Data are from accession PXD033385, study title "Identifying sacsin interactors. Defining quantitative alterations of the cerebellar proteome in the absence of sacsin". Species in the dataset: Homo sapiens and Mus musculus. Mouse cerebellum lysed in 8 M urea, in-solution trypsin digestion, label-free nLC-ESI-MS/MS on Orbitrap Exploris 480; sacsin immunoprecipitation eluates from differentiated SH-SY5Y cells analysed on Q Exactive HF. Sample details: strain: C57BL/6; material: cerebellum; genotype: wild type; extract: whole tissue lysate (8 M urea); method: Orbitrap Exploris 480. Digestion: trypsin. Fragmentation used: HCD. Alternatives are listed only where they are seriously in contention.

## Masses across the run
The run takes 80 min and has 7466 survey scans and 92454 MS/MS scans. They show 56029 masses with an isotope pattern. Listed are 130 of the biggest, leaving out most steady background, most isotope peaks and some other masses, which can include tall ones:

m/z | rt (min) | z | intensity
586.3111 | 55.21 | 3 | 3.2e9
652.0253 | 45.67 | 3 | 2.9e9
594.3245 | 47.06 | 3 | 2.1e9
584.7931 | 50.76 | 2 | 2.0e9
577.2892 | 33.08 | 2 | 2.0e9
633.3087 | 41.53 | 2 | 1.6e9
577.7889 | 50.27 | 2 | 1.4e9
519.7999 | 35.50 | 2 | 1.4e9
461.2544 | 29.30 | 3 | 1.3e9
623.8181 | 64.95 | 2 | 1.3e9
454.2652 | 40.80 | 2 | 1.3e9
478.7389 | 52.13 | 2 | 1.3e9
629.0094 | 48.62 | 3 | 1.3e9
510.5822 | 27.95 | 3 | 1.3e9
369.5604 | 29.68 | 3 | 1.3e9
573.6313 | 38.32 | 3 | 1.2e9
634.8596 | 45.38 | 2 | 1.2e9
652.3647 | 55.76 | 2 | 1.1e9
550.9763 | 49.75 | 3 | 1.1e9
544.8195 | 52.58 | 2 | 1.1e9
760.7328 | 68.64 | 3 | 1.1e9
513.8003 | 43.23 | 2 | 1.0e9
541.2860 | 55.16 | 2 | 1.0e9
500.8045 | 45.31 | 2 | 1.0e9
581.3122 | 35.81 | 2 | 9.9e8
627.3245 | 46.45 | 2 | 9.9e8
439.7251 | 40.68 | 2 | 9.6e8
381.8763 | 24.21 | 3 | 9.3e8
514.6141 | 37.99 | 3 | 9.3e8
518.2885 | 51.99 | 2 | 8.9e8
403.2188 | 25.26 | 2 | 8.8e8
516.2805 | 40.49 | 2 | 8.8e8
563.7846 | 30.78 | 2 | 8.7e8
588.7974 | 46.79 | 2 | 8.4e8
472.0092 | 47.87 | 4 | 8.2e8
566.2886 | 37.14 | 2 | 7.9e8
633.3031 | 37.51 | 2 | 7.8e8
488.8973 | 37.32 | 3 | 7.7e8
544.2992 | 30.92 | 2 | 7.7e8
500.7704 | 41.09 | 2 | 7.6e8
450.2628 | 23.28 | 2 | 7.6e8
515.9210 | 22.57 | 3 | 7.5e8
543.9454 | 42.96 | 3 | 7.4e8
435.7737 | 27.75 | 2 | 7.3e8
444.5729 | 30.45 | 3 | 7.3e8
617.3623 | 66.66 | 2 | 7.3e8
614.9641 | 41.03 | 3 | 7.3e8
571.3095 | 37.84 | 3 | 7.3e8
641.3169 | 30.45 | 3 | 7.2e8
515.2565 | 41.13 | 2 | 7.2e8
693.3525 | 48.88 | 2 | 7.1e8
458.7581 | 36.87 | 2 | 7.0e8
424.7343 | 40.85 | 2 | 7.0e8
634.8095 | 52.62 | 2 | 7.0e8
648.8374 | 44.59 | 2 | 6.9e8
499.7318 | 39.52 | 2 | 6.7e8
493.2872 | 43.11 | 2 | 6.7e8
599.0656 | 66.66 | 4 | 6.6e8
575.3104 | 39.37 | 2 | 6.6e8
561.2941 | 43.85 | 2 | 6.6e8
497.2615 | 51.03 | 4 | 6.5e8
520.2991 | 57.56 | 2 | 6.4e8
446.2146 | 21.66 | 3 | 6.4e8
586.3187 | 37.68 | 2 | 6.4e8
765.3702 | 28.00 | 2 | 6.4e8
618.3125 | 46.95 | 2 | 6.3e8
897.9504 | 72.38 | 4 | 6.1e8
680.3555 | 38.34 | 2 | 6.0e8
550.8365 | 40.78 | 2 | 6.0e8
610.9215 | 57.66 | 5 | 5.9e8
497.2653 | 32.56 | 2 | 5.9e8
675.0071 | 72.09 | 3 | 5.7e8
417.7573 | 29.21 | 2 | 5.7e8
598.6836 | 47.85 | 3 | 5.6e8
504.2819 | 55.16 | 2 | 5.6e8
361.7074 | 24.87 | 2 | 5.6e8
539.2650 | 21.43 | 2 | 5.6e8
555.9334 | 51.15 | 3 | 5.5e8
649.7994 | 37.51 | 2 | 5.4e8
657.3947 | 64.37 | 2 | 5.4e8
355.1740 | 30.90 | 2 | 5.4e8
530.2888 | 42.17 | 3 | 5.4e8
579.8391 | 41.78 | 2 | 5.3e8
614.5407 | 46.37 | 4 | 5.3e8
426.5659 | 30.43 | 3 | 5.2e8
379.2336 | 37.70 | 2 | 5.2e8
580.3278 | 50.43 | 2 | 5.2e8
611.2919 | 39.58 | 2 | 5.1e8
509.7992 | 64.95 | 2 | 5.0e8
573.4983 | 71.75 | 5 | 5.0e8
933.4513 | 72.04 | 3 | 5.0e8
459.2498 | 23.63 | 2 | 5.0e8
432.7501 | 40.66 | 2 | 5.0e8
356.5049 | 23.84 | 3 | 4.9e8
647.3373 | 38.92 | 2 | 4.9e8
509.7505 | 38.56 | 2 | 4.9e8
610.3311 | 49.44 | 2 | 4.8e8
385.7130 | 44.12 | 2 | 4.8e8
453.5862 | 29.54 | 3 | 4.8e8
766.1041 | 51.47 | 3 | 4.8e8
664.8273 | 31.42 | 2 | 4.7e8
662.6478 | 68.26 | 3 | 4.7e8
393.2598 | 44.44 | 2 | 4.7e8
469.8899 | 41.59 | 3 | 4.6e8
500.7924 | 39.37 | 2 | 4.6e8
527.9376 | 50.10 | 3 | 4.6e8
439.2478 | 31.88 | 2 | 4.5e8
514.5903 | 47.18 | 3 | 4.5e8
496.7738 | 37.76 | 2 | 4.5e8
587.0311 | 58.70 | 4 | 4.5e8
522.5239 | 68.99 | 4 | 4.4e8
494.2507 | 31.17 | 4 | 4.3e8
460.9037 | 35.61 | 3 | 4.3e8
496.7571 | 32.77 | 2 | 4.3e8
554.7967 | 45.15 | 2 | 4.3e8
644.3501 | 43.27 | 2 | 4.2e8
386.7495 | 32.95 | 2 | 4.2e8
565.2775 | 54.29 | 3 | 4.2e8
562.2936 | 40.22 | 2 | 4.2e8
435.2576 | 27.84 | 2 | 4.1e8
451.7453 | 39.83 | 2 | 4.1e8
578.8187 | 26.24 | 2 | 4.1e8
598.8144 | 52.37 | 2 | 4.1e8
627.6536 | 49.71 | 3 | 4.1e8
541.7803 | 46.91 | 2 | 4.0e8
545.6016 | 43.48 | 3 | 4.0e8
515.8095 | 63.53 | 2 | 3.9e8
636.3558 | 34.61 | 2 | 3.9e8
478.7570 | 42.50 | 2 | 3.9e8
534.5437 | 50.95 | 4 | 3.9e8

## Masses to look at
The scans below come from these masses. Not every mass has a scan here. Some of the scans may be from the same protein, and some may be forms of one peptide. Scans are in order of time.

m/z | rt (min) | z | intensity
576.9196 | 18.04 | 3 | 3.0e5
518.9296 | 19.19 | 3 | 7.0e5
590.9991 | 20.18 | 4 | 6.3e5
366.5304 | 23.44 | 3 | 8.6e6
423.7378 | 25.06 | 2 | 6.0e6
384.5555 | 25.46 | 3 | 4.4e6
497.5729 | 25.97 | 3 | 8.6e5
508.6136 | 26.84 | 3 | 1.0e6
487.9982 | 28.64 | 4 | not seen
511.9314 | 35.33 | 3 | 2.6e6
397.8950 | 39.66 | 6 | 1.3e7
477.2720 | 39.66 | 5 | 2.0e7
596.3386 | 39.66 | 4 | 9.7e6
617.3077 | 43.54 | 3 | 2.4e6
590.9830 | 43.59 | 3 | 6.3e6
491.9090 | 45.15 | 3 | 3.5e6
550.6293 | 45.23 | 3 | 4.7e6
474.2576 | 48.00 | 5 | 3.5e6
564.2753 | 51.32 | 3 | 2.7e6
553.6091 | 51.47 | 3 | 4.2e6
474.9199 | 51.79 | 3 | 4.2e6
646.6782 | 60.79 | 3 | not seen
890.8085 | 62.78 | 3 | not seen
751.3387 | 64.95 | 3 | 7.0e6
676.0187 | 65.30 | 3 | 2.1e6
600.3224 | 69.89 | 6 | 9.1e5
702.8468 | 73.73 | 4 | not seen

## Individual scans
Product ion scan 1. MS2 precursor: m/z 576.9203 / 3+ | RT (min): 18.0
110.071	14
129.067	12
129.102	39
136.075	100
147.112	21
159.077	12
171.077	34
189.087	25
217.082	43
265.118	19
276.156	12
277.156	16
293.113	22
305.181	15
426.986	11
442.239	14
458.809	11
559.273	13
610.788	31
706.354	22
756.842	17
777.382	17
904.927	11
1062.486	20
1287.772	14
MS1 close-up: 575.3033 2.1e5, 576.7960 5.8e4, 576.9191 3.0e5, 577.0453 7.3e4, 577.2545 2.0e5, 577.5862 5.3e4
Peaks accounted for:
m/z 147.11: y1
m/z 305.18: y3
m/z 442.24: y4
m/z 706.35: y6
m/z 777.38: y7
m/z 1062.49: y10
m/z 610.79: y12²⁺
m/z 756.84: y14²⁺
m/z 217.08: b2
m/z 129.10: y1-H2O
m/z 189.09: a2
m/z 129.07: int. AG
m/z 159.08: int. SA
m/z 265.12: int. TY
m/z 293.11: int. YE
m/z 110.07: imm. H
m/z 136.08: imm. Y
Ranking:
1. TDYESAGNNATYHGTK, very high
Source protein: Catenin delta-2 (Ctnnd2, O35927)

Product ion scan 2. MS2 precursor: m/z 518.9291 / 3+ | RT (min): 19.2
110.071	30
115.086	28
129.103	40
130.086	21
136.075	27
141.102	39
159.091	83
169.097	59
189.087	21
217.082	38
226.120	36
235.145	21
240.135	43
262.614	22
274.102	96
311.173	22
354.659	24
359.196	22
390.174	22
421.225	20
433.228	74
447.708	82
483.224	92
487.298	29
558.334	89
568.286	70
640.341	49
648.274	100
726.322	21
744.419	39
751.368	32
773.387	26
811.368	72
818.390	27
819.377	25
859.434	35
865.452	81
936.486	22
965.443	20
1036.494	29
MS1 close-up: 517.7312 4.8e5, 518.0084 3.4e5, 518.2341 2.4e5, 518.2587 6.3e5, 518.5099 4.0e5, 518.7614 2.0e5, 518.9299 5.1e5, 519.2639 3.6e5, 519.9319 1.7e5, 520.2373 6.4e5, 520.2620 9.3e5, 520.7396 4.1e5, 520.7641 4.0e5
Peaks accounted for:
m/z 487.30: y4
m/z 558.33: y5
m/z 744.42: y6
m/z 859.43: y7
m/z 568.29: b6
m/z 811.37: b8
m/z 129.10: y1-H2O
m/z 130.09: y1-NH3
m/z 235.15: y4-H2O²⁺
m/z 421.23: b5-H2O
m/z 226.12: int. APG
m/z 159.09: imm. W
Ranking:
1. GRAPGEQDWASRPK, high
Source protein: Interferon regulatory factor 2-binding protein 2 (Irf2bp2, E9Q1P8)
Another precursor seems to contribute: HRDDTTPAAAPAPQGLEHGK (4+), giving y6 640.34, y8 865.45, y9 936.49, b9 965.44

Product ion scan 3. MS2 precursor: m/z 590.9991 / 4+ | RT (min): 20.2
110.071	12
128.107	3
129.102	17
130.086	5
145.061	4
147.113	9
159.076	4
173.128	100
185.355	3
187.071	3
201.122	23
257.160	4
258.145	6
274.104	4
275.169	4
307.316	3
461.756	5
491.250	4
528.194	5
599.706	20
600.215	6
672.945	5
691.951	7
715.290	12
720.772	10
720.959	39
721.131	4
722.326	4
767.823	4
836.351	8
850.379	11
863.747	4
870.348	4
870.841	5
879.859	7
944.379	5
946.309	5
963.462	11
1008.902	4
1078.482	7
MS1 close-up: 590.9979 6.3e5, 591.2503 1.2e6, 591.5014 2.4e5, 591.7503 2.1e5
Peaks accounted for:
m/z 147.11: y1
m/z 275.17: y2
m/z 491.25: y4
m/z 850.38: y7
m/z 963.46: y8
m/z 1078.48: y9
m/z 767.82: y13²⁺
m/z 836.35: y14²⁺
m/z 879.86: y15²⁺
m/z 944.38: y16²⁺
m/z 1008.90: y17²⁺
m/z 672.95: y17³⁺
m/z 691.95: y18³⁺
m/z 720.96: y19³⁺
m/z 201.12: b2
m/z 129.10: y1-H2O
m/z 130.09: y1-NH3
m/z 257.16: y2-H2O
m/z 258.15: y2-NH3
m/z 173.13: a2
m/z 145.06: int. SG
m/z 159.08: int. GE-CO
m/z 187.07: int. GE
m/z 274.10: int. SGE
m/z 110.07: imm. H
Ranking:
1. TVSGEESHCESHDLETESEQK, very high
Source protein: Ankyrin-2 (Ank2, Q8C8R3)

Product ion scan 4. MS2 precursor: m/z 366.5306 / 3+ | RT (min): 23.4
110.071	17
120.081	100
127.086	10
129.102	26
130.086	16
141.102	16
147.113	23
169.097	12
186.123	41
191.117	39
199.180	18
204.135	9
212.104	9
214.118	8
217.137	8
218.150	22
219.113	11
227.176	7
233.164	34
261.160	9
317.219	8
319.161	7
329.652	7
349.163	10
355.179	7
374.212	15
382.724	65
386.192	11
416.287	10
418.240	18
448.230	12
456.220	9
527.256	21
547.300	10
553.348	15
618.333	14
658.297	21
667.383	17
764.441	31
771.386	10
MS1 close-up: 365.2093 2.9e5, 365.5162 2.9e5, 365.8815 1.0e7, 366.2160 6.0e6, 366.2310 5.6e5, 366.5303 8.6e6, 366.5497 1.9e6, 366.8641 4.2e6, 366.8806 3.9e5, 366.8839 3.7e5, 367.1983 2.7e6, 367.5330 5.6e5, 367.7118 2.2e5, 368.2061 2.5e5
Peaks accounted for:
m/z 147.11: y1
m/z 204.14: y2
m/z 319.16: y3
m/z 456.22: y4
m/z 527.26: y5
m/z 658.30: y6
m/z 329.65: y6²⁺
m/z 771.39: y7
m/z 386.19: y7²⁺
m/z 214.12: b2
m/z 129.10: y1-H2O
m/z 130.09: y1-NH3
m/z 186.12: a2
m/z 110.07: imm. H
Ranking:
1. NVILMAHDGK, very high
Source protein: WD repeat-containing protein 7 (Wdr7, Q920I9)
Another precursor seems to contribute: IFAPNHVVAK (3+), giving y2 218.15, b2 261.16, y3 317.22, y4 416.29, y5 553.35, y6 667.38, y7 764.44

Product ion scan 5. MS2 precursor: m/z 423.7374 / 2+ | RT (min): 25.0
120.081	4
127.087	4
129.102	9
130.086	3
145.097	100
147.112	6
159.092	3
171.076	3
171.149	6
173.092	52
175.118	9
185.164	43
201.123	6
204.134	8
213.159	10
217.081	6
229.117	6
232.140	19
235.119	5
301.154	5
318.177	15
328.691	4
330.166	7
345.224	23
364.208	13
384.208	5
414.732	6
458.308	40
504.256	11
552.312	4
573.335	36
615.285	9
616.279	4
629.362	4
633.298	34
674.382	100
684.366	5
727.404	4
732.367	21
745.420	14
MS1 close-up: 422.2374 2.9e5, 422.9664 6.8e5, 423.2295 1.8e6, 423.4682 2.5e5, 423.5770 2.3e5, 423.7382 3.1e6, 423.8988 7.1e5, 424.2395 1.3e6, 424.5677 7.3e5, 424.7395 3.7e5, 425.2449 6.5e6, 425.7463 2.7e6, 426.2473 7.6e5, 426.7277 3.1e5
Peaks accounted for:
m/z 175.12: y1
m/z 232.14: y2
m/z 345.22: y3
m/z 458.31: y4
m/z 573.34: y5
m/z 674.38: y6
m/z 745.42: y7
m/z 173.09: b2
m/z 328.69: y6-H2O²⁺
m/z 727.40: y7-H2O
m/z 364.21: y7-H2O²⁺
m/z 145.10: a2
m/z 414.73: parent-H2O²⁺
m/z 201.12: int. DL-CO
m/z 217.08: int. TD
m/z 229.12: int. DL
m/z 330.17: int. TDL
Ranking:
1. TATDLIGR, very high
Source protein: WD repeat-containing protein 7 (Wdr7, Q920I9)
Another precursor seems to contribute: IVEWNGK (2+), giving y1 147.11, y2 204.13, b2 213.16, y3 318.18, y4 504.26, y5 633.30, y6 732.37

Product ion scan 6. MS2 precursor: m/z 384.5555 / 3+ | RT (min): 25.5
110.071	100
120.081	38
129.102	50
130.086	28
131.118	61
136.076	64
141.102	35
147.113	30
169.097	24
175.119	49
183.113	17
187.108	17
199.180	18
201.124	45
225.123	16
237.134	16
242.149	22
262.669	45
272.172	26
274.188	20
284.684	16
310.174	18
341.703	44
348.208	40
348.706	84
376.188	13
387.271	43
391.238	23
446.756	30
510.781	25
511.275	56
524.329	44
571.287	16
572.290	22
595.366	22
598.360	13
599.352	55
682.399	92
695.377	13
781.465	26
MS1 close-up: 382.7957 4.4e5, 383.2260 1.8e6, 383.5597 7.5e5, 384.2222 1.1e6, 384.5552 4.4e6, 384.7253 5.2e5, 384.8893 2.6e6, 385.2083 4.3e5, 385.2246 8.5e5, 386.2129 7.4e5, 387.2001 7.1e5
Peaks accounted for:
m/z 175.12: y1
m/z 274.19: y2
m/z 387.27: y3
m/z 524.33: y4
m/z 262.67: y4²⁺
m/z 595.37: y5
m/z 682.40: y6
m/z 341.70: y6²⁺
m/z 781.47: y7
m/z 391.24: y7²⁺
m/z 242.15: b2
m/z 446.76: y8-H2O²⁺
m/z 510.78: y9-H2O²⁺
m/z 511.28: y9-NH3²⁺
m/z 225.12: b2-NH3
m/z 169.10: int. VS-H2O
m/z 187.11: int. VS
m/z 110.07: imm. H
Ranking:
1. LQEVSAHLVR, very high
Source protein: Armadillo repeat-containing protein 6 (Armc6, Q8BNU0)

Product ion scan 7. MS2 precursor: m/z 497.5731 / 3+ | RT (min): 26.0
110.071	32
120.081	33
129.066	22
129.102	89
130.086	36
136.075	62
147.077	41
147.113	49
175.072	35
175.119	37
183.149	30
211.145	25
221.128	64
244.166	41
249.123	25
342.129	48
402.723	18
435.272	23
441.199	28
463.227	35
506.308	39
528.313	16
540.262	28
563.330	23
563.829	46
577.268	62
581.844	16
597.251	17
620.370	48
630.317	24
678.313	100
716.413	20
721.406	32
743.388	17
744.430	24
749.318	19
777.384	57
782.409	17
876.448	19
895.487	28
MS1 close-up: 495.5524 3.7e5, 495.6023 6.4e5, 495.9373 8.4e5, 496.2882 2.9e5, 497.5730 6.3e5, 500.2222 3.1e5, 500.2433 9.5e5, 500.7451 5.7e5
Peaks accounted for:
m/z 175.12: y1
m/z 463.23: y4
m/z 577.27: y5
m/z 678.31: y6
m/z 777.38: y7
m/z 876.45: y8
m/z 175.07: b2
m/z 597.25: b6-H2O
m/z 147.08: a2
m/z 342.13: int. PED
m/z 441.20: int. PEDV
m/z 540.26: int. PEDVV
Ranking:
1. SSPEDVVVTNSSNR, very high
Source protein: Ankyrin-2 (Ank2, Q8C8R3)

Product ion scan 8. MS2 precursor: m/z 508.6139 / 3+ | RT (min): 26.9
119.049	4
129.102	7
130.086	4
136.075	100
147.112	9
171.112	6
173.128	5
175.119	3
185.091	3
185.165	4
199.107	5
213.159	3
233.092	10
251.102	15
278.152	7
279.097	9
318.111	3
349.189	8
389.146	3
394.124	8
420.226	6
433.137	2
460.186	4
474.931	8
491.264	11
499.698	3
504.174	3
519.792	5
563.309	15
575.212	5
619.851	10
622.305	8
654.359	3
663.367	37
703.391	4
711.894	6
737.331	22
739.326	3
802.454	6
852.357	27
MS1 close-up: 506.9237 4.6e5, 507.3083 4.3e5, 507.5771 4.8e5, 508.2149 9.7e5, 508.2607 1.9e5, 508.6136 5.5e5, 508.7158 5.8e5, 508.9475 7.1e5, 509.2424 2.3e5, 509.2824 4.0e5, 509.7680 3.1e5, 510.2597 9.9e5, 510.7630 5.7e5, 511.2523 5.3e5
Peaks accounted for:
m/z 175.12: y1
m/z 519.79: y9²⁺
m/z 563.31: y10²⁺
m/z 619.85: y11²⁺
m/z 663.37: y12²⁺
m/z 711.89: y13²⁺
m/z 474.93: y13³⁺
m/z 199.11: b2
m/z 654.36: y12-H2O²⁺
m/z 171.11: a2
Ranking:
1. TPSISPVRVSPNNR, high
Source protein: Catenin delta-2 (Ctnnd2, O35927)
Another precursor seems to contribute: YDDMAAAMK (2+), giving y1 147.11, y2 278.15, b2 279.10, y3 349.19, b3 394.12, y4 420.23, y5 491.26, y6 622.31, y7 737.33, y8 852.36

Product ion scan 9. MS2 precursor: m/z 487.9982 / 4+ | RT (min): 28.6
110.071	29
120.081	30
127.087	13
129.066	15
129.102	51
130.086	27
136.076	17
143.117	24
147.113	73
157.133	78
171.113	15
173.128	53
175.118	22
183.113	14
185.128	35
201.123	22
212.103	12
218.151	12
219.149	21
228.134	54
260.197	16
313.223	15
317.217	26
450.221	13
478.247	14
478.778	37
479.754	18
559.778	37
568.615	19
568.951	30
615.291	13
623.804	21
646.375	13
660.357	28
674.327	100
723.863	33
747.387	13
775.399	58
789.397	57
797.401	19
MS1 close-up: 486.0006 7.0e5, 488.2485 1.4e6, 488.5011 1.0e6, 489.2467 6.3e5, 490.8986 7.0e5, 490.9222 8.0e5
Peaks accounted for:
m/z 175.12: y1
m/z 478.25: y8²⁺
m/z 559.78: y9²⁺
m/z 623.80: y10²⁺
m/z 674.33: y11²⁺
m/z 723.86: y12²⁺
m/z 797.40: y13²⁺
m/z 129.07: b2
m/z 228.13: b3
m/z 615.29: y10-NH3²⁺
m/z 110.07: imm. H
m/z 120.08: imm. F
m/z 136.08: imm. Y
Ranking:
1. GAVQFVTQYQHSSGQRR, very high
Source protein: Protein transport protein Sec23A (Sec23a, Q01405)

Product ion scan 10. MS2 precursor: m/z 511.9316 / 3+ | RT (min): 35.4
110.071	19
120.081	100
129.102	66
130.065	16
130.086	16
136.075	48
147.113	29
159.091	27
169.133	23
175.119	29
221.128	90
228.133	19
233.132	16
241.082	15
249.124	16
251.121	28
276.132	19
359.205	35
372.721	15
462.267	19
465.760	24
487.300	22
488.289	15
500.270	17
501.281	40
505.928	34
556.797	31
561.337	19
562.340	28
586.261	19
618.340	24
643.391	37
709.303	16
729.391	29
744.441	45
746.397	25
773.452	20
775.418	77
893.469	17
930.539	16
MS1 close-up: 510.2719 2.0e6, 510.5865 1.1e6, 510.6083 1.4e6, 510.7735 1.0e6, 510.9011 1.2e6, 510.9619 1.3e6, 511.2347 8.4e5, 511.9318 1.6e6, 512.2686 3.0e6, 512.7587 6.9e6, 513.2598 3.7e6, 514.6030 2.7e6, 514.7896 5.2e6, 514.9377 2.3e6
Peaks accounted for:
m/z 175.12: y1
m/z 359.21: y3
m/z 487.30: y4
m/z 643.39: y6
m/z 744.44: y7
m/z 372.72: y7²⁺
m/z 465.76: y8²⁺
m/z 501.28: y9²⁺
m/z 556.80: y10-NH3²⁺
m/z 241.08: b2-NH3
m/z 586.26: b5-H2O
m/z 505.93: parent-H2O³⁺
m/z 120.08: imm. F
m/z 159.09: imm. W
Ranking:
1. QEFQAWTGVKPSR, very high
Source protein: MAP6 domain-containing protein 1 (Map6d1, Q14BB9)

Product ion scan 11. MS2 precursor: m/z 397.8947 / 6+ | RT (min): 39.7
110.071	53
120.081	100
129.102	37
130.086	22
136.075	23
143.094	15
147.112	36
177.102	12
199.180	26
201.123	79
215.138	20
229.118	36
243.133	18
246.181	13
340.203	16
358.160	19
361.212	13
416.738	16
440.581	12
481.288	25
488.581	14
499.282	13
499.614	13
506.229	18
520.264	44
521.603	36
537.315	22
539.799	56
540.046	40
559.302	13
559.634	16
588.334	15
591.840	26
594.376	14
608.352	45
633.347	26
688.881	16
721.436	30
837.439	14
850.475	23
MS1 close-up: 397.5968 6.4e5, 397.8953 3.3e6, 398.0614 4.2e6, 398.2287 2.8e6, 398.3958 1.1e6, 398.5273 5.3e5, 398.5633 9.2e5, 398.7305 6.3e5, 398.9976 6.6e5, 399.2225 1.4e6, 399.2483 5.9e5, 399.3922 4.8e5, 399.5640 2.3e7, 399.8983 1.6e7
Peaks accounted for:
m/z 147.11: y1
m/z 520.26: y4
m/z 633.35: y5
m/z 837.44: y7
m/z 488.58: y12³⁺
m/z 521.60: y13³⁺
m/z 559.30: y14³⁺
m/z 594.38: b5
m/z 129.10: y1-H2O
m/z 130.09: y1-NH3
m/z 199.18: a2
m/z 481.29: int. INRP
m/z 110.07: imm. H
m/z 120.08: imm. F
m/z 559.63: y14³⁺ iso1
Ranking:
1. LINRPIIVFRGEHGFIGC[Carbamidomethyl]RK, high
Source protein: Fascin (Fscn1, Q61553)

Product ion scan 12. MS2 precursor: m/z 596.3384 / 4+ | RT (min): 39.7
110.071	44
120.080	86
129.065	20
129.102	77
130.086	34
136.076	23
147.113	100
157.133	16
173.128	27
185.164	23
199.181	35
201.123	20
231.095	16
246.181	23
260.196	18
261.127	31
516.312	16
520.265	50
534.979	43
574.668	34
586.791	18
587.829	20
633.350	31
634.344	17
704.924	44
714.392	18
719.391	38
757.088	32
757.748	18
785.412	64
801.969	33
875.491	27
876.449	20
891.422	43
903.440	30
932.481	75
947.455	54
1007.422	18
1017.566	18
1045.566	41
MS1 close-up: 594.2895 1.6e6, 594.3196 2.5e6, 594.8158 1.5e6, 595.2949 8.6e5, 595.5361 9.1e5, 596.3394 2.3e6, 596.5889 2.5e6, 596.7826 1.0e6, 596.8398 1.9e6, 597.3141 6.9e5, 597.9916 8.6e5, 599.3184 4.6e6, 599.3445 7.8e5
Same neutral mass as scan 11, at another charge and at about the same time. Shared peaks include that scan's y1, y4 and y5.
Peaks accounted for:
m/z 147.11: y1
m/z 520.27: y4
m/z 633.35: y5
m/z 719.39: y18³⁺
m/z 757.09: y19³⁺
m/z 704.92: b12²⁺
m/z 801.97: b14²⁺
m/z 534.98: b14³⁺
m/z 875.49: b15²⁺
m/z 129.10: y1-H2O
m/z 130.09: y1-NH3
m/z 199.18: a2
m/z 110.07: imm. H
m/z 120.08: imm. F
Ranking:
1. LINRPIIVFRGEHGFIGC[Carbamidomethyl]RK, high
Source protein: Fascin (Fscn1, Q61553)

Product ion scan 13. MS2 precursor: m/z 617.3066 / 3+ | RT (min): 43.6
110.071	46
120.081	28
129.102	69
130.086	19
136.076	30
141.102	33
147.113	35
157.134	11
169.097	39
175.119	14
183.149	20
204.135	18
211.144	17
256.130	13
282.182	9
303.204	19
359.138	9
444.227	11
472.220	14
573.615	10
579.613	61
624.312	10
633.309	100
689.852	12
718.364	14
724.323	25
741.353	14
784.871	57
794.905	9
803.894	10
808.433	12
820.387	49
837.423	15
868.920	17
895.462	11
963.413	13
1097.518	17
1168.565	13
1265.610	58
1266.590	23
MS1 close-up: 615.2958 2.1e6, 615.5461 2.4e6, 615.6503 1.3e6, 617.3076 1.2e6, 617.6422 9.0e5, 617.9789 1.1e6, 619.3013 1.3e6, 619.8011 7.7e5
Peaks accounted for:
m/z 147.11: y1
m/z 204.14: y2
m/z 303.20: y3
m/z 808.43: y7
m/z 895.46: y8
m/z 1097.52: y10
m/z 1168.57: y11
m/z 1265.61: y12
m/z 633.31: y12²⁺
m/z 689.85: y13²⁺
m/z 741.35: y14²⁺
m/z 784.87: y15²⁺
m/z 820.39: y16²⁺
m/z 868.92: y17²⁺
m/z 579.61: y17³⁺
m/z 211.14: b2
m/z 282.18: b3
m/z 472.22: b5
m/z 129.10: y1-H2O
m/z 130.09: y1-NH3
m/z 624.31: y12-H2O²⁺
m/z 183.15: a2
m/z 444.23: a5
m/z 141.10: int. PA-CO
m/z 169.10: int. PA
m/z 256.13: int. PAS
m/z 359.14: int. PASC
m/z 120.08: imm. F
Ranking:
1. LPASCLPASDSFRSDVGK, very high
Source protein: WD repeat-containing protein 7 (Wdr7, Q920I9)

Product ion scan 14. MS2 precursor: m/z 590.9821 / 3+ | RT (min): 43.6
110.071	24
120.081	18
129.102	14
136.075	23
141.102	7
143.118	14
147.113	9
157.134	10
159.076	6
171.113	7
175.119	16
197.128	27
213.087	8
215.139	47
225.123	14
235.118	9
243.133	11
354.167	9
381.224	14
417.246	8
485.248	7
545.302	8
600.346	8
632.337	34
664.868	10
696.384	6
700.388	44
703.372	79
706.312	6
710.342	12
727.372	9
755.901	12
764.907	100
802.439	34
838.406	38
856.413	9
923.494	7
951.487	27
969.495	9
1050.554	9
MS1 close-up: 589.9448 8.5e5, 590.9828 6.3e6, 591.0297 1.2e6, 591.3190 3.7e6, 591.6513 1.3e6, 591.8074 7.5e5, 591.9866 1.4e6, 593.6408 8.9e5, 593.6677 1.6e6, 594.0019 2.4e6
Peaks accounted for:
m/z 175.12: y1
m/z 417.25: y3
m/z 545.30: y4
m/z 632.34: y5
m/z 703.37: y6
m/z 802.44: y7
m/z 600.35: y10²⁺
m/z 664.87: y11²⁺
m/z 700.39: y12²⁺
m/z 764.91: y13²⁺
m/z 243.13: b2
m/z 856.41: b7
m/z 969.50: b8
m/z 485.25: b8²⁺
m/z 755.90: y13-H2O²⁺
m/z 225.12: b2-H2O
m/z 354.17: b3-H2O
m/z 710.34: b6-H2O
m/z 838.41: b7-H2O
m/z 951.49: b8-H2O
m/z 1050.55: b9-H2O
m/z 215.14: a2
m/z 143.12: int. VA-CO
m/z 159.08: int. AS
m/z 171.11: int. VA
Ranking:
1. ELEAERQIVASQLER, very high
Source protein: Catenin delta-2 (Ctnnd2, O35927)

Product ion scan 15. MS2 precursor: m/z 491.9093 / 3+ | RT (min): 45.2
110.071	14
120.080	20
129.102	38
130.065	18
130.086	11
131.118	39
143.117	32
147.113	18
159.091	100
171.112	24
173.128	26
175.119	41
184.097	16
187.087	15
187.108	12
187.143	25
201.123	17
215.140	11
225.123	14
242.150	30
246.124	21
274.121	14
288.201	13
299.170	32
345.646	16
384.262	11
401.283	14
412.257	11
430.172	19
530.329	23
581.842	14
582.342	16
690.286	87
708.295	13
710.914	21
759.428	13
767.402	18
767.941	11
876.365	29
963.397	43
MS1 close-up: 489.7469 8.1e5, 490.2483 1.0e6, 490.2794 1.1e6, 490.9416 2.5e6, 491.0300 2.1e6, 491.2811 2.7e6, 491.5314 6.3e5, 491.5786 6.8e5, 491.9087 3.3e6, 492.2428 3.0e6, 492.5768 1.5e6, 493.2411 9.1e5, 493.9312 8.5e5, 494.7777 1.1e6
Peaks accounted for:
m/z 147.11: y1
m/z 690.29: y7
m/z 345.65: y7²⁺
m/z 876.37: y8
m/z 963.40: y9
m/z 242.15: b2
m/z 299.17: b3
m/z 412.26: b4
m/z 129.10: y1-H2O
m/z 130.09: y1-NH3
m/z 430.17: y8-NH3²⁺
m/z 225.12: b2-NH3
m/z 767.40: b7-NH3
m/z 384.26: a4
m/z 143.12: int. GI-CO
m/z 171.11: int. GI
m/z 187.11: int. VS
m/z 246.12: int. SW-CO
m/z 274.12: int. SW
m/z 159.09: imm. W
Ranking:
1. LQGIVSWGSGC[Carbamidomethyl]AQ[Ammonia-loss]K, moderate
Source protein: Serine protease 1 (PRSS1, P00760, Bos taurus), a common contaminant, if the peptide is right

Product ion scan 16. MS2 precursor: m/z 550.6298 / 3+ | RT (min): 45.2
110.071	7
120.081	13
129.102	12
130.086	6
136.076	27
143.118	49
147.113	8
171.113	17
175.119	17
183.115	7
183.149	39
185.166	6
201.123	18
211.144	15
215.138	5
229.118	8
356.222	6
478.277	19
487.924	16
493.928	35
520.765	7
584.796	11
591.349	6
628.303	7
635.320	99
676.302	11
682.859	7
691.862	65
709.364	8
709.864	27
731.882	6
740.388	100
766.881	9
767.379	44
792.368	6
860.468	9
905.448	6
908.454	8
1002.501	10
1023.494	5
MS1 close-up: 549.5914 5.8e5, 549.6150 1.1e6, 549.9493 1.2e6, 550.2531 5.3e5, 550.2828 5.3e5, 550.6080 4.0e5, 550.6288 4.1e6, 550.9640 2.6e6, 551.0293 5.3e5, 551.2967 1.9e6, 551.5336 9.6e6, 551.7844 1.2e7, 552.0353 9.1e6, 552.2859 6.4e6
Peaks accounted for:
m/z 175.12: y1
m/z 478.28: y4
m/z 520.77: y8²⁺
m/z 584.80: y9²⁺
m/z 635.32: y10²⁺
m/z 691.86: y11²⁺
m/z 740.39: y12²⁺
m/z 493.93: y12³⁺
m/z 171.11: b2
m/z 1023.49: y8-NH3
m/z 682.86: y11-H2O²⁺
m/z 731.88: y12-NH3²⁺
m/z 143.12: a2
m/z 183.15: int. PL-CO
m/z 211.14: int. PL
m/z 215.14: int. LT
m/z 120.08: imm. F
m/z 136.08: imm. Y
Ranking:
1. AVPLTQYQRDFGVR, very high
Source protein: MAP6 domain-containing protein 1 (Map6d1, Q14BB9)

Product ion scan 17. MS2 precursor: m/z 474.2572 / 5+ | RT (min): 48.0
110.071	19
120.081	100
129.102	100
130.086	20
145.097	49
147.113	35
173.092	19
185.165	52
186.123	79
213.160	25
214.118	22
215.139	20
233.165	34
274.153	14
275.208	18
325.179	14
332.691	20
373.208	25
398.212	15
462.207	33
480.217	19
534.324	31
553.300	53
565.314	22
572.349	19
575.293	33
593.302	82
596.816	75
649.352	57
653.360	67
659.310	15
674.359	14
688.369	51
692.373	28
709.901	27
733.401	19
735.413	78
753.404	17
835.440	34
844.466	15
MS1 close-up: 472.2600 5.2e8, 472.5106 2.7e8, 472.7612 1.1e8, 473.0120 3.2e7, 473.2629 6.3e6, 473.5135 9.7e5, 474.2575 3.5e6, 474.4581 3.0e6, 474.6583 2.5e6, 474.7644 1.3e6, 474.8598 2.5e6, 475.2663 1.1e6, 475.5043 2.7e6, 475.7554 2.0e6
Peaks accounted for:
m/z 147.11: y1
m/z 275.21: y2
m/z 534.32: y5
m/z 649.35: y6
m/z 325.18: y6²⁺
m/z 596.82: y12²⁺
m/z 398.21: y12³⁺
m/z 653.36: y13²⁺
m/z 709.90: y14²⁺
m/z 480.22: b5
m/z 593.30: b6
m/z 692.37: b7
m/z 129.10: y1-H2O
m/z 130.09: y1-NH3
m/z 462.21: b5-H2O
m/z 575.29: b6-H2O
m/z 674.36: b7-H2O
m/z 145.10: int. AT-CO
m/z 173.09: int. AT
m/z 185.17: int. LV-CO
m/z 213.16: int. LV
m/z 110.07: imm. H
Ranking:
1. EGHVGLVQELLGRGSSVDSATKK, very high
Source protein: Ankyrin-2 (Ank2, Q8C8R3)

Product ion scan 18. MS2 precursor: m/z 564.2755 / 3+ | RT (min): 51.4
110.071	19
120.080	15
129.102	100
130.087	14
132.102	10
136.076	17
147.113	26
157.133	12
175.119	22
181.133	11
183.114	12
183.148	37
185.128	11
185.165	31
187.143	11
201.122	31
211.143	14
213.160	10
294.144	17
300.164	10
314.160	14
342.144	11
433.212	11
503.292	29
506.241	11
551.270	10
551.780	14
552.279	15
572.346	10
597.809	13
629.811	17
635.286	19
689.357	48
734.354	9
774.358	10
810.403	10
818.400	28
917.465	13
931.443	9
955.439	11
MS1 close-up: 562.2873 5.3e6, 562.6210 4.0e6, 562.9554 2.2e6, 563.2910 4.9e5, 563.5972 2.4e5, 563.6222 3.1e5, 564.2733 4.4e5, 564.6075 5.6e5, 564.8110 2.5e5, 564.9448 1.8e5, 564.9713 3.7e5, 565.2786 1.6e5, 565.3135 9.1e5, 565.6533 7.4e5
Peaks accounted for:
m/z 175.12: y1
m/z 503.29: y5
m/z 689.36: y7
m/z 818.40: y8
m/z 917.47: y9
m/z 629.81: y12²⁺
m/z 185.13: b2
m/z 433.21: b4
m/z 774.36: b7
m/z 597.81: y12-CH4SO²⁺
m/z 157.13: a2
Ranking:
1. LATM[Oxidation]PPM[Oxidation]VEGEGLASR, high
Source protein: Ankyrin-2 (Ank2, Q8C8R3)

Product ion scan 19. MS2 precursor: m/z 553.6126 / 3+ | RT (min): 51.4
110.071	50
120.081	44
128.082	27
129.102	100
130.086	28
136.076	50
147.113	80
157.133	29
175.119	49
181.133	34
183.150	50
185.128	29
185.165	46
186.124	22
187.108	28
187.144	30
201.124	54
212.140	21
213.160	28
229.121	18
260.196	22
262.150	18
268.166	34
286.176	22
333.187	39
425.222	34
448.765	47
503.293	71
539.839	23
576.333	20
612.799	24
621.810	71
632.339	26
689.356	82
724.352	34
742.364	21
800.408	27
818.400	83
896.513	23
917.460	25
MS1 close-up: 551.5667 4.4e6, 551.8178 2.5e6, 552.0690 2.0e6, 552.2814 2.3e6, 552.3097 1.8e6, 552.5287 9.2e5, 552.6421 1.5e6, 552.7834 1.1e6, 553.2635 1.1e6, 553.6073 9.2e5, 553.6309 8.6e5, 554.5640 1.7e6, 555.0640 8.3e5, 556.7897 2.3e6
Relative to scan 18, this peptide measures about 31.99 Da lighter. Shared peaks include that scan's b2, y1, y5, y7, y8 and y9. Moved by the same mass: that scan's b7 to 742.36.
Peaks accounted for:
m/z 175.12: y1
m/z 262.15: y2
m/z 333.19: y3
m/z 503.29: y5
m/z 632.34: y6
m/z 689.36: y7
m/z 818.40: y8
m/z 917.46: y9
m/z 621.81: y12²⁺
m/z 185.13: b2
m/z 286.18: b3
m/z 742.36: b7
m/z 612.80: y12-H2O²⁺
m/z 268.17: b3-H2O
m/z 724.35: b7-H2O
m/z 157.13: a2
m/z 425.22: int. PPMV
Ranking:
1. LATMPPMVEGEGLASR, very high
Source protein: Ankyrin-2 (Ank2, Q8C8R3)

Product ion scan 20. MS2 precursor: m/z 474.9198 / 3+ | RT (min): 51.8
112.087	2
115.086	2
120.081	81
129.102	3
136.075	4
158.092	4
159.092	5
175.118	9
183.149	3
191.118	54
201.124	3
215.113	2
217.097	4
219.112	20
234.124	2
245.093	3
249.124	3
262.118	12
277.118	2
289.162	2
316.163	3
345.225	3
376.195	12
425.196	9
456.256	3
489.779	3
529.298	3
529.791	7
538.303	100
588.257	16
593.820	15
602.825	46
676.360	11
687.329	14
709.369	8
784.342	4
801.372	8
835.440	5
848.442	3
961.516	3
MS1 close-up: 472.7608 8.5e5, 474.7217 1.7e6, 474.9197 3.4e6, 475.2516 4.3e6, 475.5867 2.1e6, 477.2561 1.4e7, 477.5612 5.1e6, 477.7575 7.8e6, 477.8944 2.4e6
Peaks accounted for:
m/z 175.12: y1
m/z 289.16: y3
m/z 376.20: y4
m/z 709.37: y7
m/z 489.78: y9²⁺
m/z 538.30: y10²⁺
m/z 602.83: y11²⁺
m/z 676.36: y12²⁺
m/z 219.11: b2
m/z 158.09: y1-NH3
m/z 215.11: y2-NH3
m/z 848.44: y8-NH3
m/z 961.52: y9-NH3
m/z 529.30: y10-H2O²⁺
m/z 529.79: y10-NH3²⁺
m/z 593.82: y11-H2O²⁺
m/z 191.12: a2
m/z 249.12: int. FE-CO
m/z 277.12: int. FE
m/z 112.09: imm. R-NH3
m/z 120.08: imm. F
Ranking:
1. AFEPLRSFVSGGR, very high
Source protein: Plexin-B2 (Plxnb2, B2RXS4)

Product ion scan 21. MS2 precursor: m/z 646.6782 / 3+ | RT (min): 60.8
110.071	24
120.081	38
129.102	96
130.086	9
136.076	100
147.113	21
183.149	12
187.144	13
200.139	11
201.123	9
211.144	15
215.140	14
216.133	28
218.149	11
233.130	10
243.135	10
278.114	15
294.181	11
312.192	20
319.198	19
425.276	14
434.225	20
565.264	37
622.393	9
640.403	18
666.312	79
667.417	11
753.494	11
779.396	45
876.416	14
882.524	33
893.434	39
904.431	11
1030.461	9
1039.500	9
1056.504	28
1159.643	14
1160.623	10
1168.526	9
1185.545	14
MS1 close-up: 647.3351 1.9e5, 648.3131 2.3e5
Peaks accounted for:
m/z 147.11: y1
m/z 218.15: y2
m/z 319.20: y3
m/z 434.23: y4
m/z 565.26: y5
m/z 666.31: y6
m/z 779.40: y7
m/z 893.43: y8
m/z 1056.50: y9
m/z 1185.55: y10
m/z 216.13: b2
m/z 640.40: b6
m/z 753.49: b7
m/z 882.52: b8
m/z 1159.64: b10
m/z 129.10: y1-H2O
m/z 130.09: y1-NH3
m/z 200.14: y2-H2O
m/z 201.12: y2-NH3
m/z 876.42: y8-NH3
m/z 1168.53: y10-NH3
m/z 622.39: b6-H2O
m/z 312.19: b6-NH3²⁺
m/z 183.15: int. PL-CO
m/z 187.14: int. LT-CO
m/z 211.14: int. PL
m/z 215.14: int. LT
m/z 243.14: int. LE
m/z 278.11: int. YN
m/z 425.28: int. PLTL
m/z 136.08: imm. Y
Ranking:
1. SKPLTLLEYNLTMDTAK, very high
Source protein: WD repeat-containing protein 7 (Wdr7, Q920I9)

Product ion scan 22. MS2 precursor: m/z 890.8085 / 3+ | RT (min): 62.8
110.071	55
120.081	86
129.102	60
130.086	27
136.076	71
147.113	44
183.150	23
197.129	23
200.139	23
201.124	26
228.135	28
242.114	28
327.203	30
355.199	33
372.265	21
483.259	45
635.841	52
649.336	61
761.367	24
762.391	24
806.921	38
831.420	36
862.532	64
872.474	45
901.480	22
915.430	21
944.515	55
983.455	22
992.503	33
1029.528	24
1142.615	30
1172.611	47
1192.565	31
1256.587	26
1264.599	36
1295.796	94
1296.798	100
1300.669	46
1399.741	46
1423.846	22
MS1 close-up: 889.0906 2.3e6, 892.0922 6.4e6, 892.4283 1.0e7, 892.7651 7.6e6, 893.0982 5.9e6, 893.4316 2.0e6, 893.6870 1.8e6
Peaks accounted for:
m/z 147.11: y1
m/z 831.42: y7
m/z 944.52: y8
m/z 1172.61: y10
m/z 1300.67: y11
m/z 1399.74: y12
m/z 901.48: b8
m/z 1029.53: b9
m/z 1142.62: b10
m/z 635.84: b11²⁺
m/z 806.92: b14²⁺
m/z 129.10: y1-H2O
m/z 130.09: y1-NH3
Ranking:
1. RASKEESLQIQVQDILEQNEALK isolated at M+1, high
Source protein: Kinectin (Ktn1, Q61595)

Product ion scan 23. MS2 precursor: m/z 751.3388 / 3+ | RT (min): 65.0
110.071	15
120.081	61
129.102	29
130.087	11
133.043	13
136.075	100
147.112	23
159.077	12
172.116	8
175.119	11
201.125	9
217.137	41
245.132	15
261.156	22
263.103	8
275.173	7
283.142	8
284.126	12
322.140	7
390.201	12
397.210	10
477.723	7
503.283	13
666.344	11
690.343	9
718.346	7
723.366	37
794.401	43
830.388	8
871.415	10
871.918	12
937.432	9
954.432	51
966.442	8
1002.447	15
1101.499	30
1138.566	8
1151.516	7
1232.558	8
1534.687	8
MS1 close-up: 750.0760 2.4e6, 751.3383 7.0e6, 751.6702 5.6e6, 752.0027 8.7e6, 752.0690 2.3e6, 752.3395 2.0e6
Peaks accounted for:
m/z 147.11: y1
m/z 261.16: y3
m/z 390.20: y4
m/z 503.28: y5
m/z 666.34: y6
m/z 723.37: y7
m/z 794.40: y8
m/z 954.43: y9
m/z 477.72: y9²⁺
m/z 1101.50: y10
m/z 1232.56: y11
m/z 1534.69: y14
m/z 159.08: b2
m/z 322.14: b3
m/z 718.35: b7
m/z 1151.52: b11
m/z 129.10: y1-H2O
m/z 130.09: y1-NH3
m/z 1002.45: b10-H2O
m/z 690.34: a7
m/z 284.13: int. PGQ[Deamidated]
m/z 397.21: int. PGQ[Deamidated]I
m/z 120.08: imm. F
m/z 133.04: imm. C(cam)
m/z 136.08: imm. Y
Ranking:
1. SAYPGQ[Deamidated]ITSNMFC[Carbamidomethyl]AGYLEGGK, low
2. SAYPGQITSN[Deamidated]MFC[Carbamidomethyl]AGYLEGGK, very low
Source protein: Serine protease 1 (PRSS1, P00760, Bos taurus), a common contaminant

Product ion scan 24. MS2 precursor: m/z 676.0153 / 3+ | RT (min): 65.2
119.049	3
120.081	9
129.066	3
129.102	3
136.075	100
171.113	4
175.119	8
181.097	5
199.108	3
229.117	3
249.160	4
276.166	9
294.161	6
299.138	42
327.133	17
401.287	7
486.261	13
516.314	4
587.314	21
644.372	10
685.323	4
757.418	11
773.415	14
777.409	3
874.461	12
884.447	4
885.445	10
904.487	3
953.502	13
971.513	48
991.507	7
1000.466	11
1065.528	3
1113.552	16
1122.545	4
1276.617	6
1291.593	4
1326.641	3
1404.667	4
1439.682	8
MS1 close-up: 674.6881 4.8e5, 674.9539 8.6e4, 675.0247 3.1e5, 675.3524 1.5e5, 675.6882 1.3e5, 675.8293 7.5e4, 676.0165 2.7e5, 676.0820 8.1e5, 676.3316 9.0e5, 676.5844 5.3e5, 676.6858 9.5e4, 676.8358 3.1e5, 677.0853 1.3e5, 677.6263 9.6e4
Peaks accounted for:
m/z 175.12: y1
m/z 276.17: y2
m/z 587.31: y5
m/z 294.16: y5²⁺
m/z 757.42: y7
m/z 904.49: y8
m/z 777.41: b7
m/z 991.51: b9
m/z 1122.55: b10
m/z 1326.64: b12
m/z 120.08: imm. F
m/z 136.08: imm. Y
Ranking:
1. KVGTYVEVDMFGLPVDTR, high
Source protein: 1-phosphatidylinositol 4,5-bisphosphate phosphodiesterase beta-1 (Plcb1, Q9Z1B3)
Another precursor seems to contribute: YYLDSLDRIGAGDYQPTEQDILR (4+), giving b2 327.13, y3 401.29, y4 516.31, y5 644.37, y6 773.42, y7 874.46, y8 971.51, b13 1439.68

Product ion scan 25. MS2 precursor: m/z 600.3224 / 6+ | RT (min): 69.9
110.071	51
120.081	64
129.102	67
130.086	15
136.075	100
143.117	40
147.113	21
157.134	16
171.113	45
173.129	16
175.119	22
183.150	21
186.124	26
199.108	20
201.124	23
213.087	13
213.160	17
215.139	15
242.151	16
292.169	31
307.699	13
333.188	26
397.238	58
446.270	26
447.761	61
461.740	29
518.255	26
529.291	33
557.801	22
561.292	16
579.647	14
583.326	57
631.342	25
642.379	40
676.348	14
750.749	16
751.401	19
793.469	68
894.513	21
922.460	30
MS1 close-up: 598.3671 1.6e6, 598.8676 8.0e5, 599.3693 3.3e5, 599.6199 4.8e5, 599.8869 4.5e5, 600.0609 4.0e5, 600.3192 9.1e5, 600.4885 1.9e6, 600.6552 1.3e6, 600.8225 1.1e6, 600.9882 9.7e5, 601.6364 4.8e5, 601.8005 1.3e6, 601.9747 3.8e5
Peaks accounted for:
m/z 175.12: y1
m/z 333.19: y3
m/z 446.27: y4
m/z 583.33: y5
m/z 292.17: y5²⁺
m/z 793.47: y7
m/z 397.24: y7²⁺
m/z 894.51: y8
m/z 447.76: y8²⁺
m/z 557.80: y10²⁺
m/z 751.40: y14²⁺
m/z 171.11: b2
m/z 529.29: b5
m/z 642.38: b6
m/z 143.12: a2
m/z 173.13: int. IS-CO
m/z 186.12: int. GK
m/z 199.11: int. TP
m/z 201.12: int. IS
m/z 213.09: int. PD
m/z 213.16: int. IV
m/z 242.15: int. QL
m/z 110.07: imm. H
m/z 136.08: imm. Y
Ranking:
1. LGKTEIVQLLLQHMAHPDAATTNGYTPLHISAR, high
Source protein: Ankyrin-2 (Ank2, Q8C8R3)

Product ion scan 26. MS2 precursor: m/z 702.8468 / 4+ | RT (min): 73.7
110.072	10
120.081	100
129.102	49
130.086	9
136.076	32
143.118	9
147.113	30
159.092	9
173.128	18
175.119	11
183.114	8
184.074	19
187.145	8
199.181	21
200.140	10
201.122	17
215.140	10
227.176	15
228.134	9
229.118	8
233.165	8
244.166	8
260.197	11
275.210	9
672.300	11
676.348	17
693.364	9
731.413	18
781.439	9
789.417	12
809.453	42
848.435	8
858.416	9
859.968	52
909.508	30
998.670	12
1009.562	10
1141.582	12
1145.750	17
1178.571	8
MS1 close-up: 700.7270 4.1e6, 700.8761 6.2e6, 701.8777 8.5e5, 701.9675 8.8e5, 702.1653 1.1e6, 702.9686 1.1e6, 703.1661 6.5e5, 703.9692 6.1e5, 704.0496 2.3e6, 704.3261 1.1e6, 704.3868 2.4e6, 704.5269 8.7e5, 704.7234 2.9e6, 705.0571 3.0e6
Peaks accounted for:
m/z 175.12: y1
m/z 676.35: y5
m/z 789.42: y6
m/z 1141.58: b10
m/z 120.08: imm. F
Ranking:
1. AEVNRIESLEFLDEMELLEQLMR isolated at M+1, low
2. AEVN[Deamidated]RIESLEFLDEMELLEQLMR, very low
3. DSSNSSSRSHTSALSNREMSVLLTNK, very low
Source protein: Leucine carboxyl methyltransferase 1 (Lcmt1, A2RTH5), if the peptide is right

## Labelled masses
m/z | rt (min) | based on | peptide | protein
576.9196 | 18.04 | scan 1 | TDYESAGNNATYHGTK | Ctnnd2
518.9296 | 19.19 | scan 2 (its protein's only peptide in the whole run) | GRAPGEQDWASRPK | Irf2bp2 (rests on one peptide)
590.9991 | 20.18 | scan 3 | TVSGEESHCESHDLETESEQK | Ank2
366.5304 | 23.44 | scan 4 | NVILMAHDGK | Wdr7
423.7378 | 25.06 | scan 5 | TATDLIGR | Wdr7
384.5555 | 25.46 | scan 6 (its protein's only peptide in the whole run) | LQEVSAHLVR | Armc6 (rests on one peptide)
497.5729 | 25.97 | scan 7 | SSPEDVVVTNSSNR | Ank2
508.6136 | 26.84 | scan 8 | TPSISPVRVSPNNR | Ctnnd2
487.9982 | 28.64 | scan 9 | GAVQFVTQYQHSSGQRR | Sec23a
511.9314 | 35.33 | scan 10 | QEFQAWTGVKPSR | Map6d1
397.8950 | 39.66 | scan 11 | LINRPIIVFRGEHGFIGC[Carbamidomethyl]RK | Fscn1
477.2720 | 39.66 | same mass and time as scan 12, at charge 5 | LINRPIIVFRGEHGFIGC[Carbamidomethyl]RK | Fscn1
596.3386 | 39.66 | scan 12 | LINRPIIVFRGEHGFIGC[Carbamidomethyl]RK | Fscn1
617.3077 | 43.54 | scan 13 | LPASCLPASDSFRSDVGK | Wdr7
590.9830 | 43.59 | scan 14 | ELEAERQIVASQLER | Ctnnd2
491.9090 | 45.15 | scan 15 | LQGIVSWGSGC[Carbamidomethyl]AQ[Ammonia-loss]K (uncertain) | PRSS1 of Bos taurus, a contaminant, if the peptide is right
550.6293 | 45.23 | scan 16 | AVPLTQYQRDFGVR | Map6d1
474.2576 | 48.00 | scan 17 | EGHVGLVQELLGRGSSVDSATKK | Ank2
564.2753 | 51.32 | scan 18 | LATM[Oxidation]PPM[Oxidation]VEGEGLASR | Ank2
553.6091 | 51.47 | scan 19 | LATMPPMVEGEGLASR | Ank2
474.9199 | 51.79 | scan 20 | AFEPLRSFVSGGR | Plxnb2
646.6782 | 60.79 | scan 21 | SKPLTLLEYNLTMDTAK | Wdr7
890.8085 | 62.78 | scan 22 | RASKEESLQIQVQDILEQNEALK isolated at M+1 | Ktn1
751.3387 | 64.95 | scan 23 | SAYPGQ[Deamidated]ITSNMFC[Carbamidomethyl]AGYLEGGK (site uncertain) | PRSS1 of Bos taurus, a contaminant
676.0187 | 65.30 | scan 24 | KVGTYVEVDMFGLPVDTR | Plcb1
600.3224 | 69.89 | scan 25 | LGKTEIVQLLLQHMAHPDAATTNGYTPLHISAR | Ank2
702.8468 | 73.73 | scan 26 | AEVNRIESLEFLDEMELLEQLMR isolated at M+1 (only a guess) | Lcmt1, if the peptide is right

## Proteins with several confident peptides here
- Scans 1, 8 and 14: 3 peptides of Catenin delta-2 (Ctnnd2, O35927). These scans cover residues 68-82, 1078-1091 and 1110-1125 of its 1247 residues.
- Scans 3, 7, 17, 18, 19 and 25: 5 peptides of Ankyrin-2 (Ank2, Q8C8R3). These scans cover residues 74-96, 507-539, 1014-1029 and 2923-2957 of its 3898 residues.
- Scans 4, 5, 13 and 21: 4 peptides of WD repeat-containing protein 7 (Wdr7, Q920I9). These scans cover residues 285-302, 785-801, 1199-1206 and 1474-1483 of its 1489 residues.
- Scans 10 and 16: 2 peptides of MAP6 domain-containing protein 1 (Map6d1, Q14BB9). These scans cover residues 63-76 and 128-140 of its 191 residues.